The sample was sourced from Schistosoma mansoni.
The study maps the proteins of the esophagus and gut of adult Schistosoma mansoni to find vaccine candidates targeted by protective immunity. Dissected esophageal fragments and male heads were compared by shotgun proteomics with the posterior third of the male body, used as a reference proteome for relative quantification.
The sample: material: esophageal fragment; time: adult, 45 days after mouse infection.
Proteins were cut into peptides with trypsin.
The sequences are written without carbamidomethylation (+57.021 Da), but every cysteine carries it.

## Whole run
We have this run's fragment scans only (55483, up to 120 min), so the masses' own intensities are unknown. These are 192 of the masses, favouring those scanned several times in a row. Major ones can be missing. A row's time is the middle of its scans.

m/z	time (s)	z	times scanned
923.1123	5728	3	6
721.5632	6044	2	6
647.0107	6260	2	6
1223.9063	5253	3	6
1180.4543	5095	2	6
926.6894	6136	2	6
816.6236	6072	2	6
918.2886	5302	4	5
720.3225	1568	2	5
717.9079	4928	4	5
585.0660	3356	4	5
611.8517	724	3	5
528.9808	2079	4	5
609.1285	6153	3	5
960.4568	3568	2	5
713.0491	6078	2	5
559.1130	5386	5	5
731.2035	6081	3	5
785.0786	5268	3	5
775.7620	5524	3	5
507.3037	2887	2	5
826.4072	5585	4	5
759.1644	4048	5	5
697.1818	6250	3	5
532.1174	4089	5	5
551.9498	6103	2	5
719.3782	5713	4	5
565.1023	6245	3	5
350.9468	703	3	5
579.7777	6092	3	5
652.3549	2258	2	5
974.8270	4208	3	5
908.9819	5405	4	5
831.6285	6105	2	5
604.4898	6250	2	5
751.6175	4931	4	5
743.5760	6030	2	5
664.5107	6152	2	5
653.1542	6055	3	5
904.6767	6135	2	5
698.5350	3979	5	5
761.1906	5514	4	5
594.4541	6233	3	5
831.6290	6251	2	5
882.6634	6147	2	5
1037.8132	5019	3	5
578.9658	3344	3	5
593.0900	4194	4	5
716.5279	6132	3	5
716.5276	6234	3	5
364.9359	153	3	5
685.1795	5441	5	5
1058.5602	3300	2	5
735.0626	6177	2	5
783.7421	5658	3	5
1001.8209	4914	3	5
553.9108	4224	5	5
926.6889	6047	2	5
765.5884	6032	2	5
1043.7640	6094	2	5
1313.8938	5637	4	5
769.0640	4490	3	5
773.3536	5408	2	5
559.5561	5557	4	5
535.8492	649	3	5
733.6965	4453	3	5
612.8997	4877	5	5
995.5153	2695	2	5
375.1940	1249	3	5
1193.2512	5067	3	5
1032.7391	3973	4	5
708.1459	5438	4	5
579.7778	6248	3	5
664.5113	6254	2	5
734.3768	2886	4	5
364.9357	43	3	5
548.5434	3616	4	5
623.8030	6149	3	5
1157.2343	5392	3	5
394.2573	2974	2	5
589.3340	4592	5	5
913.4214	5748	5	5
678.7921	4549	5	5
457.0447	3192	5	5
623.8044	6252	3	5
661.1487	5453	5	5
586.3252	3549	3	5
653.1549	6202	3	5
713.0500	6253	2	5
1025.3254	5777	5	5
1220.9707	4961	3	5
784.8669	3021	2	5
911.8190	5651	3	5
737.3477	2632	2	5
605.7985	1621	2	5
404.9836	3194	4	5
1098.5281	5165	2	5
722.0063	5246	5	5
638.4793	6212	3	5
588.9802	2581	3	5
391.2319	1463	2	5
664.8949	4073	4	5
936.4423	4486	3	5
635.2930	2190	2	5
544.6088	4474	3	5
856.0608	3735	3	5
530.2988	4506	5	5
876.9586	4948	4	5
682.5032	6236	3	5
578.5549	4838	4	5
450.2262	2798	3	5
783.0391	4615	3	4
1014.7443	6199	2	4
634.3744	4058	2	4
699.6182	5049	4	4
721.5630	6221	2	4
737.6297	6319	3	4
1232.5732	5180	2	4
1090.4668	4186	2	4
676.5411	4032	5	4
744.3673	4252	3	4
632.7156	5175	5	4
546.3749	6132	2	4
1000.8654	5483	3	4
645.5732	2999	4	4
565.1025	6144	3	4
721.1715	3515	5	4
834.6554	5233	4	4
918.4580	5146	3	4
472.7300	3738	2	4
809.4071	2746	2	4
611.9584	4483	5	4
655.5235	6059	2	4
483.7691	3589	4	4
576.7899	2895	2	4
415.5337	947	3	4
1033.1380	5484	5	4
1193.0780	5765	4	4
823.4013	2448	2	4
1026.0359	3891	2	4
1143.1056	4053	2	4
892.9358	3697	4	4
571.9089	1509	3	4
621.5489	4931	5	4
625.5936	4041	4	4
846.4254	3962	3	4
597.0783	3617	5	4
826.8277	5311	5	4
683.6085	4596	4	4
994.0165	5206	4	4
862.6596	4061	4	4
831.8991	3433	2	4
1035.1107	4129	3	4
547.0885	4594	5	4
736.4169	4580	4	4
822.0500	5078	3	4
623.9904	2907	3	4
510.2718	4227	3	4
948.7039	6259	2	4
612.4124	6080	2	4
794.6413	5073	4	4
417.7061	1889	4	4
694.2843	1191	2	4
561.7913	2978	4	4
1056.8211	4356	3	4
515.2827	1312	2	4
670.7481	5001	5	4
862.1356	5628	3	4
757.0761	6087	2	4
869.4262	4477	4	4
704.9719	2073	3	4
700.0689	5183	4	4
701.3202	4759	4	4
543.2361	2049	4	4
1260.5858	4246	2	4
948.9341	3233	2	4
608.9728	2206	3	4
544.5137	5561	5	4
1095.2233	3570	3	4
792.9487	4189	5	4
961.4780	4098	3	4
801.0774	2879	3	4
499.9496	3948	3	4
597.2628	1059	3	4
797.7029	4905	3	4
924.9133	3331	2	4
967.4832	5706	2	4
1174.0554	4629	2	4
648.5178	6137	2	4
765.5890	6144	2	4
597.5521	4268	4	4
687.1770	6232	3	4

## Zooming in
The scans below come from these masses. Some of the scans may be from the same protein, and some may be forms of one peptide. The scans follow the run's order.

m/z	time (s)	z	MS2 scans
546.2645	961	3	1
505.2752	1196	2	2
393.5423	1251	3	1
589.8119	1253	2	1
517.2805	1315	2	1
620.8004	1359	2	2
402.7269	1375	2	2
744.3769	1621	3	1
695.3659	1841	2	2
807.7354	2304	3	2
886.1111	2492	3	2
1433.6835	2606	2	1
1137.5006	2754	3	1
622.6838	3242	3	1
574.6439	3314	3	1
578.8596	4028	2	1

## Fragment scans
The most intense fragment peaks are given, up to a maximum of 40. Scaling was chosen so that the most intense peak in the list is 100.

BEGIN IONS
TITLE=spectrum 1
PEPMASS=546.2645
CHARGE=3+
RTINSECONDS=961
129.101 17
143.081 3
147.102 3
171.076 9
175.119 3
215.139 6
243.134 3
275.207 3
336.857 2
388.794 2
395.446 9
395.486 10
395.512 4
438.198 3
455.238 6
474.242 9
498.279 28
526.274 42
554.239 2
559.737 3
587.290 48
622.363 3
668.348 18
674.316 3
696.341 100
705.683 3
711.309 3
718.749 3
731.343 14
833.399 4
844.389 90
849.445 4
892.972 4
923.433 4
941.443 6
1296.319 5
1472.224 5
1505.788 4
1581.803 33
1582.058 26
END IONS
Ranking: {"RGPSGAP[+15.9949]GPP[+15.9949]GSP[+15.9949]GANGR": 0.75}
Annotation:
143.081 int P[+15.9949]G-CO
171.076 int P[+15.9949]G
175.119 y1+
438.198 int P[+15.9949]GPP[+15.9949]G
455.238 b5+
474.242 y5+
498.279 a6+
526.274 b6+
587.290 y6+
668.348 a8+
674.316 y7+
696.341 b8+
731.343 y8+
844.389 y9+
923.433 y10-H2O+
941.443 y10+

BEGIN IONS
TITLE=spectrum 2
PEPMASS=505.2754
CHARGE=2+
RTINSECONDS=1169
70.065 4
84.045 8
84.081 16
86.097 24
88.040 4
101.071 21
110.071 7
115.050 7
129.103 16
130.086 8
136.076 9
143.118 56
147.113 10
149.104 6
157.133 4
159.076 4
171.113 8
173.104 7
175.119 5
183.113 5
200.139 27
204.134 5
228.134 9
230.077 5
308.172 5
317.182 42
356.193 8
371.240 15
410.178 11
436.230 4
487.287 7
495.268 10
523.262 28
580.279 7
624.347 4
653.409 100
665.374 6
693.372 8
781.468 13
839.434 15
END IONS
Ranking: {"GISGAHGIP[+15.9949]GK": 0.90}
Annotation:
70.065 Imm-P
84.081 Imm-K-NH3
86.097 Imm-L/I
110.071 Imm-H
129.103 y1-H2O+
130.086 y1-NH3+
143.118 a2+
147.113 y1+
171.113 b2+
204.134 y2+
308.172 int HGI
317.182 y3+
487.287 y5+
495.268 a6+
523.262 b6+
580.279 b7+
624.347 y6+
665.374 a8+
693.372 b8+
839.434 y9+

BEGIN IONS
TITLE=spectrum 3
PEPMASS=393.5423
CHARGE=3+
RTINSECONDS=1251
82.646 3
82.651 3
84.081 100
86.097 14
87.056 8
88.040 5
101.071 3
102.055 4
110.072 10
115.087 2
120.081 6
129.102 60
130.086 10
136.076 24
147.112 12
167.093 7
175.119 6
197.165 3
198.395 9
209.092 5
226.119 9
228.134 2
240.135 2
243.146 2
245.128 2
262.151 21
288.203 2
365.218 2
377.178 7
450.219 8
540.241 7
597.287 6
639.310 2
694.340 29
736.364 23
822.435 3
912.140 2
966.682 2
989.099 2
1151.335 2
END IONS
Ranking: {"NTVKPVYDSR": 0.99}
Annotation:
84.081 Imm-K-NH3
87.056 a1+
88.040 Imm-D
136.076 Imm-Y
175.119 y1+
245.128 y2-NH3+
262.151 y2+
377.178 y3+
540.241 y4+
639.310 y5+
736.364 y6+
Likely co-fragmented peptide: KLNKPFSSEK/3 at m/z 393.22, with y1+ 147.112, y4+ 450.219, y5+ 597.287, y6+ 694.340, y7+ 822.435

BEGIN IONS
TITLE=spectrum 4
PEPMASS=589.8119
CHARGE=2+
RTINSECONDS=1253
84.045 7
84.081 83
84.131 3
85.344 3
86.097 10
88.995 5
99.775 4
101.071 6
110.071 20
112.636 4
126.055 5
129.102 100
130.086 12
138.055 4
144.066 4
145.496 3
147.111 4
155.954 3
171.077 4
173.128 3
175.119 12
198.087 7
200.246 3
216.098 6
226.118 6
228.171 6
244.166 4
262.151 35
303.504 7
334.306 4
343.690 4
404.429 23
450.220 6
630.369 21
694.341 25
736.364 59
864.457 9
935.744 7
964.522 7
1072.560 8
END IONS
The same neutral mass as scan 3, in a different charge state and at about the same time. The peaks in common include that scan's y1+, y2+ and y6+.
Ranking: {"NTVKPVYDSR": 0.99}
Annotation:
84.081 Imm-K-NH3
175.119 y1+
198.087 b2-H2O+
216.098 b2+
262.151 y2+
736.364 y6+
864.457 y7+

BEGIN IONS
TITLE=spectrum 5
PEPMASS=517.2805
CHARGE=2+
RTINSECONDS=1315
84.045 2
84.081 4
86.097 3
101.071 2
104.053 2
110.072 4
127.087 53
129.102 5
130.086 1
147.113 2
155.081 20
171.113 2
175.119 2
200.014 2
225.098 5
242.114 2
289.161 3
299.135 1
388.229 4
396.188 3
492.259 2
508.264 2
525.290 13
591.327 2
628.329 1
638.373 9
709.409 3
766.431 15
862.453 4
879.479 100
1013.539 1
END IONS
Ranking: {"GPP[+15.9949]GAIHVGGR": 0.90}
Annotation:
86.097 Imm-L/I
110.072 Imm-H
127.087 a2+
155.081 b2+
175.119 y1+
242.114 int P[+15.9949]GA
289.161 y3+
388.229 y4+
396.188 b5+
492.259 int P[+15.9949]GAIH
508.264 y5-NH3+
525.290 y5+
591.327 int P[+15.9949]GAIHV
638.373 y6+
709.409 y7+
766.431 y8+
862.453 y9-NH3+
879.479 y9+

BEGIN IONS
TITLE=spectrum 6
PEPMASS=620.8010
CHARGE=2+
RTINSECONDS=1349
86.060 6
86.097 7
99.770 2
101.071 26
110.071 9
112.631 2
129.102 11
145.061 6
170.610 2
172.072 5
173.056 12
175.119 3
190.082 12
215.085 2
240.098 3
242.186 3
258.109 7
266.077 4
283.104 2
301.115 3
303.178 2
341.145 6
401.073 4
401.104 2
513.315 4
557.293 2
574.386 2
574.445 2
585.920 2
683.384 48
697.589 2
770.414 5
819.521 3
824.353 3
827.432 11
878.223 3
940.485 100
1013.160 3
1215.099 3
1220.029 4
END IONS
Ranking: {"DGQP[+15.9949]GSP[+15.9949]GPIGAR": 0.75}
Annotation:
86.097 Imm-L/I
101.071 Imm-Q
145.061 a2+
173.056 b2+
175.119 y1+
240.098 int P[+15.9949]GS-H2O
258.109 int P[+15.9949]GS
283.104 b3-H2O+
301.115 b3+
303.178 y3+
513.315 y5+
683.384 y7+
770.414 y8+
827.432 y9+
940.485 y10+

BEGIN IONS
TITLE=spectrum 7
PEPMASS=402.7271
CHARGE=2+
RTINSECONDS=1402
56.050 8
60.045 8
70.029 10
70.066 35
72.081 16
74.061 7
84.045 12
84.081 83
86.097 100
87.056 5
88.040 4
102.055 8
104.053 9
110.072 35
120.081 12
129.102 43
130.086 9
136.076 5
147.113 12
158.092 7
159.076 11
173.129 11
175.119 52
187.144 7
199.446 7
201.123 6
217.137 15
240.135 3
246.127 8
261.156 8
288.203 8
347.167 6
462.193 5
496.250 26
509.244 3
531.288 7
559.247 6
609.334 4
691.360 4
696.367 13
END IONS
Ranking: {"LSTELNK": 0.30, "ISTELNK": 0.30}
Annotation, assuming the first:
60.045 Imm-S
74.061 Imm-T
84.045 Imm-E-H2O
84.081 Imm-K-NH3
86.097 Imm-L/I
87.056 Imm-N
102.055 Imm-E
129.102 y1-H2O+
130.086 y1-NH3+
147.113 y1+
173.129 a2+
201.123 b2+
261.156 y2+
691.360 y6+
Likely co-fragmented peptide: KEGGHSLSSFR/3 at m/z 402.21, with y1+ 175.119, y4+ 496.250, b5+ 509.244, y5+ 609.334, y6+ 696.367

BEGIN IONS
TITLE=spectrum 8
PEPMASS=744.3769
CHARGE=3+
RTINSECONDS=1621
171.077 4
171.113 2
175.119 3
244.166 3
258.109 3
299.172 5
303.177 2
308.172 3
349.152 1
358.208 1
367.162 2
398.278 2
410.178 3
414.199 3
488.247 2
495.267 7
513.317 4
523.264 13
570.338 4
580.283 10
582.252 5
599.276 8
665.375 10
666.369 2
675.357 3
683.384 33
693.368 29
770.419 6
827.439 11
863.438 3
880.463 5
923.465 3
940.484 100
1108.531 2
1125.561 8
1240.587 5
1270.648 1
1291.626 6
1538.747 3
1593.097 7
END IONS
Compared with scan 2, the neutral mass is about 1221.57 Da heavier. Recurring here: scan 2's b2+, b6+, b7+ and b8+. Moved by the same mass: scan 2's y3+ to 1538.747 (y16+ here).
Ranking: {"GISGAHGIP[+15.9949]GKDGQP[+15.9949]GSP[+15.9949]GPIGAR": 0.70}
Annotation:
171.077 int P[+15.9949]G
171.113 b2+
175.119 y1+
258.109 int P[+15.9949]GS
299.172 int P[+15.9949]GK
303.177 y3+
308.172 int HGI
414.199 int P[+15.9949]GKD
495.267 a6+
513.317 y5+
523.264 b6+
570.338 y6+
580.283 b7+
599.276 int P[+15.9949]GKDGQ
665.375 a8+
675.357 b8-H2O+
683.384 y7+
693.368 b8+
770.419 y8+
827.439 y9+
863.438 b10+
923.465 y19++
940.484 y10+
1108.531 y12-NH3+
1125.561 y12+
1240.587 y13+
1291.626 b14+
1538.747 y16+

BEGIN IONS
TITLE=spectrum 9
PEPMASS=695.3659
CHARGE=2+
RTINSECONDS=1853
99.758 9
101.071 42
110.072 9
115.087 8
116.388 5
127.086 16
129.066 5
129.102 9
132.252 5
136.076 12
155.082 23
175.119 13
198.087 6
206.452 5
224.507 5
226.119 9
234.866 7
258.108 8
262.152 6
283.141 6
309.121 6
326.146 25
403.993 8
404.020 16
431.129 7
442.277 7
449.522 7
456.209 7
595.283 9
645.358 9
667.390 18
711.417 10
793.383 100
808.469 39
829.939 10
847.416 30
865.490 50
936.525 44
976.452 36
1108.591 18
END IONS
Ranking: {"GPQGNAGPP[+15.9949]GVIGPR": 0.70}
Annotation:
101.071 Imm-Q
127.086 a2+
155.082 b2+
175.119 y1+
226.119 int AGP
283.141 b3+
442.277 y4+
711.417 y7+
808.469 y8+
865.490 y9+
936.525 y10+

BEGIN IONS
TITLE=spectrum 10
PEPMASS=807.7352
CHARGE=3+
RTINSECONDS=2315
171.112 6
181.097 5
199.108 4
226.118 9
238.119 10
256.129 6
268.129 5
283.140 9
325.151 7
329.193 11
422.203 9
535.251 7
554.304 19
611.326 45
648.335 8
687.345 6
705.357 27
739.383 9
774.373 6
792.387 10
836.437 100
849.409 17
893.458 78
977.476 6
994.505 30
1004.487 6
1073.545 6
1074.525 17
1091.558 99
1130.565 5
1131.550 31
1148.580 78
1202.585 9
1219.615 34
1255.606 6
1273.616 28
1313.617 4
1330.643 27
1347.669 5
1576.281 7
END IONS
Ranking: {"GPP[+15.9949]GPP[+15.9949]GLSGPQGAAGPTGPQGPQGPR": 0.70}
Annotation:
171.112 int GL
181.097 int PT-H2O
199.108 int PT
226.118 int PQ
238.119 int GPT-H2O
256.129 int GPT
268.129 b3+
283.140 int GPQ
325.151 b4+
329.193 y3+
422.203 b5+
535.251 b6+
554.304 y5+
611.326 y6+
687.345 b8-H2O+
705.357 b8+
739.383 y7+
774.373 b9-H2O+
792.387 b9+
836.437 y8+
849.409 b10+
893.458 y9+
977.476 y10-NH3+
994.505 y10+
1073.545 y11-H2O+
1074.525 b12+
1091.558 y11+
1130.565 y12-H2O+
1131.550 b13+
1148.580 y12+
1202.585 b14+
1219.615 y13+
1255.606 b15-H2O+
1273.616 b15+
1313.617 b16-NH3+
1330.643 b16+
1347.669 y15+

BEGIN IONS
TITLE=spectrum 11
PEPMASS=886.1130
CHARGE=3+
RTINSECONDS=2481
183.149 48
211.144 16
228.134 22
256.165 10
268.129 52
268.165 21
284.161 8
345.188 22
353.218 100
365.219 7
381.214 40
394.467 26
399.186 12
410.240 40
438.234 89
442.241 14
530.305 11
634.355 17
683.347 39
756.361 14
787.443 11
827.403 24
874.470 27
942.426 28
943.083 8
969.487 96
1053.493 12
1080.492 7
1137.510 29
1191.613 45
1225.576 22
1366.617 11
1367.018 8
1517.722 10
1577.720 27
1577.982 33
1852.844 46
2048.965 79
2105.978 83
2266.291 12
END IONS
Ranking: {"GIP[+15.9949]GPLGPVGEVGQP[+15.9949]GQDGRP[+15.9949]GPQGER": 0.35}
Annotation:
256.165 a3+
268.129 int P[+15.9949]GP
268.165 int GPL
284.161 b3+
365.219 int PLGP
381.214 int IP[+15.9949]GP
410.240 a5+
438.234 b5+
756.361 y7+
969.487 y9+
1053.493 y21++
1852.844 y18+
2048.965 y20+
2105.978 y21+

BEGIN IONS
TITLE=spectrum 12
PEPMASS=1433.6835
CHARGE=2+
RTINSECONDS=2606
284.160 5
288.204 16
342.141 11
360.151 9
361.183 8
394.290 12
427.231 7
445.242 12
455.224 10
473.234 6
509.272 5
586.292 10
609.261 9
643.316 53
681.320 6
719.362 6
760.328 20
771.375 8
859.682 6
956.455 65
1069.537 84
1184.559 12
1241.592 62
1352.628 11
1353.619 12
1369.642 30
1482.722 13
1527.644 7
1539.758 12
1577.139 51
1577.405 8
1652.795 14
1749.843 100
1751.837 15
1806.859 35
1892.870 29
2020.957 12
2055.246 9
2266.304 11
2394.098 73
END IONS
Ranking: {"AGSSGIP[+15.9949]GTTGASGPP[+15.9949]GLQGDIGQQGPQGER": 0.65}
Annotation:
284.160 int GIP[+15.9949]
342.141 b5-H2O+
360.151 b5+
361.183 y3+
427.231 int IGQQ
445.242 a6+
455.224 b6-H2O+
473.234 b6+
509.272 int PP[+15.9949]GLQ
586.292 b7+
643.316 b8+
771.375 y7+
956.455 y9+
1069.537 y10+
1184.559 y11+
1241.592 y12+
1352.628 y13-NH3+
1369.642 y13+
1482.722 y14+
1539.758 y15+
1652.795 y16+
1749.843 y17+
1806.859 y18+
1892.870 b22-H2O+
2394.098 y25+

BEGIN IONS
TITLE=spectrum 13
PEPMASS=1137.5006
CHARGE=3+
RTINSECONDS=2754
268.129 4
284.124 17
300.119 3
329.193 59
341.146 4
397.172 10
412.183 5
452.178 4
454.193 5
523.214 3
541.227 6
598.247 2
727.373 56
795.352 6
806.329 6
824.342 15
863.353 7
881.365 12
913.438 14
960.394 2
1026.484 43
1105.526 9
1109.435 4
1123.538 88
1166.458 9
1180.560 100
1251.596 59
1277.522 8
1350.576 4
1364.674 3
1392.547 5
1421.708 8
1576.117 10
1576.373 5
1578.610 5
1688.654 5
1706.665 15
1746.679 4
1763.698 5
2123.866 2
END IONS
Ranking: {"GP[+15.9949]PGSEGPEGPP[+15.9949]GEDGEQGPEGLAGPP[+15.9949]GEP[+15.9949]GLDGPR": 0.40, "GPP[+15.9949]GSEGPEGP[+15.9949]PGEDGEQGPEGLAGPP[+15.9949]GEP[+15.9949]GLDGPR": 0.30}
Annotation, assuming the first:
268.129 b3+
284.124 int EGP
300.119 int P[+15.9949]GE
329.193 y3+
341.146 int GPEG
397.172 int EGPP[+15.9949]
412.183 b5+
523.214 b6-H2O+
541.227 b6+
598.247 b7+
727.373 y7+
806.329 b9-H2O+
824.342 b9+
863.353 b10-H2O+
881.365 b10+
913.438 y9+
1026.484 y10+
1105.526 y11-H2O+
1123.538 y11+
1180.560 y12+
1251.596 y13+
1277.522 b14+
1364.674 y14+
1392.547 b15+
1421.708 y15+
1578.610 b17+
1688.654 b18-H2O+
1706.665 b18+
1746.679 b19-NH3+
1763.698 b19+

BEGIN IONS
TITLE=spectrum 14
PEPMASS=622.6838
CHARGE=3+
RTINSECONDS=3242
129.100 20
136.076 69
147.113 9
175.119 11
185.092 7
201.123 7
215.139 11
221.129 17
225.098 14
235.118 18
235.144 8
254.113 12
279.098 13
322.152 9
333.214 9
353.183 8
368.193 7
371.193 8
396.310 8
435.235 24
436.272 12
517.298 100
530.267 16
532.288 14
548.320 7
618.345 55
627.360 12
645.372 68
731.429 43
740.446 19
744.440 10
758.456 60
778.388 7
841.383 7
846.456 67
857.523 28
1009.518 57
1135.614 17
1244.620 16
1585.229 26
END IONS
Ranking: {"IPHSPIIVYDITPSSVK": 0.99}
Annotation:
136.076 Imm-Y
147.113 y1+
185.092 int SP
215.139 int IT
225.098 int HS
235.118 int PH
279.098 int YD
322.152 int PHS
333.214 y3+
371.193 int PSSV
435.235 b4+
517.298 y5+
532.288 b5+
618.345 y6+
627.360 b6-H2O+
645.372 b6+
731.429 y7+
740.446 b7-H2O+
758.456 b7+
846.456 y8+
857.523 b8+
1009.518 y9+
1135.614 b10+

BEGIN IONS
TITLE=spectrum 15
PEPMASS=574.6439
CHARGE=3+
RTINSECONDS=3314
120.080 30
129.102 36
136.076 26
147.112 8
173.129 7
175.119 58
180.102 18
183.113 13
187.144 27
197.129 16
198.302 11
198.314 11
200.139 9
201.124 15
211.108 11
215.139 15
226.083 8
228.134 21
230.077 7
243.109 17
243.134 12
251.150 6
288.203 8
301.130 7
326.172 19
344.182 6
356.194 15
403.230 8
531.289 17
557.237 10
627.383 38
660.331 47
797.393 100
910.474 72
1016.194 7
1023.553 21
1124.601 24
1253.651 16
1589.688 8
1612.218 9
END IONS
Ranking: {"INQLETILHEQIDR": 0.99}
Annotation:
175.119 y1+
187.144 int TI-CO
197.129 int TI-H2O
200.139 a2+
211.108 b2-NH3+
215.139 int TI
228.134 b2+
243.109 int NQ
243.134 int LE
251.150 int LH
326.172 int LET-H2O
344.182 int LET
356.194 b3+
403.230 y3+
531.289 y4+
660.331 y5+
797.393 y6+
910.474 y7+
1023.553 y8+
1124.601 y9+
1253.651 y10+

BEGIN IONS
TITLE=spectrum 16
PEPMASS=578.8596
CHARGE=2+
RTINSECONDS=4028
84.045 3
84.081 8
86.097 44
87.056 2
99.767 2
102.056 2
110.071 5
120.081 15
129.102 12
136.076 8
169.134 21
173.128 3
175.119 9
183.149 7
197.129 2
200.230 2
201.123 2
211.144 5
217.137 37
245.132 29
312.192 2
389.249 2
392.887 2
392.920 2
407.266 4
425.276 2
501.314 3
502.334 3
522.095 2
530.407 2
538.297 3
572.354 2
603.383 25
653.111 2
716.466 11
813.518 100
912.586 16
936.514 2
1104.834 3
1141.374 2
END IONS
Ranking: {"LMVPLTILTR": 0.99}
Annotation:
86.097 Imm-L/I
169.134 int VP-CO
175.119 y1+
183.149 int PL-CO
197.129 int VP
211.144 int PL
217.137 a2+
245.132 b2+
312.192 int PLT
389.249 y3+
407.266 y7++
425.276 int PLTI
502.334 y4+
603.383 y5+
716.466 y6+
813.518 y7+
912.586 y8+

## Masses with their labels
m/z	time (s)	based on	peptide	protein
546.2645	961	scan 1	RGPSGAP[+15.9949]GPP[+15.9949]GSP[+15.9949]GANGR (uncertain)	Fibrillar collagen NC1 domain-containing protein (G4VFE1), if the peptide is right
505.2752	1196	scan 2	GISGAHGIP[+15.9949]GK	Fibrillar collagen NC1 domain-containing protein (G4VFE1)
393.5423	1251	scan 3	NTVKPVYDSR	RRM domain-containing protein (A0A5K4FDU6)
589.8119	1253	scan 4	NTVKPVYDSR	RRM domain-containing protein (A0A5K4FDU6)
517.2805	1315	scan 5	GPP[+15.9949]GAIHVGGR	Fibrillar collagen NC1 domain-containing protein (G4VFE1)
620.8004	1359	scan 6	DGQP[+15.9949]GSP[+15.9949]GPIGAR (uncertain)	Fibrillar collagen NC1 domain-containing protein (G4VFE1), if the peptide is right
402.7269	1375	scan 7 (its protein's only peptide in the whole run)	LSTELNK (only a guess)	Pol polyprotein (Q6IFU2), if the peptide is right (rests on one peptide)
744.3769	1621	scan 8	GISGAHGIP[+15.9949]GKDGQP[+15.9949]GSP[+15.9949]GPIGAR (uncertain)	Fibrillar collagen NC1 domain-containing protein (G4VFE1), if the peptide is right
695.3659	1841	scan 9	GPQGNAGPP[+15.9949]GVIGPR (uncertain)	Fibrillar collagen NC1 domain-containing protein (G4VFE1), if the peptide is right
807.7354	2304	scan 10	GPP[+15.9949]GPP[+15.9949]GLSGPQGAAGPTGPQGPQGPR (uncertain)	Fibrillar collagen NC1 domain-containing protein (G4VFE1), if the peptide is right
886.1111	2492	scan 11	GIP[+15.9949]GPLGPVGEVGQP[+15.9949]GQDGRP[+15.9949]GPQGER (only a guess)	Fibrillar collagen NC1 domain-containing protein (G4VFE1), if the peptide is right
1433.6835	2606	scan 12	AGSSGIP[+15.9949]GTTGASGPP[+15.9949]GLQGDIGQQGPQGER (uncertain)	Fibrillar collagen NC1 domain-containing protein (G4VFE1), if the peptide is right
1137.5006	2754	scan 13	GP[+15.9949]PGSEGPEGPP[+15.9949]GEDGEQGPEGLAGPP[+15.9949]GEP[+15.9949]GLDGPR (only a guess)	Fibrillar collagen NC1 domain-containing protein (G4VFE1), if the peptide is right
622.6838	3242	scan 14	IPHSPIIVYDITPSSVK	Aldedh domain-containing protein (A0A3Q0KEJ5)
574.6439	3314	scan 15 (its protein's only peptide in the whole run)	INQLETILHEQIDR	Voltage-gated hydrogen channel 1 (G4LWE5) (rests on one peptide)
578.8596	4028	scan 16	LMVPLTILTR	Aldedh domain-containing protein (A0A3Q0KEJ5)

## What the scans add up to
- Scans 2 and 5: 2 peptides of Fibrillar collagen NC1 domain-containing protein (G4VFE1). These scans cover residues 623-633 and 647-657 of its 1308 residues. Scans 1, 6, 8, 9, 10, 11, 12 and 13 may belong here too.
- Scans 14 and 16: 2 peptides of Aldedh domain-containing protein (A0A3Q0KEJ5). These scans cover residues 172-181 and 310-326 of its 655 residues.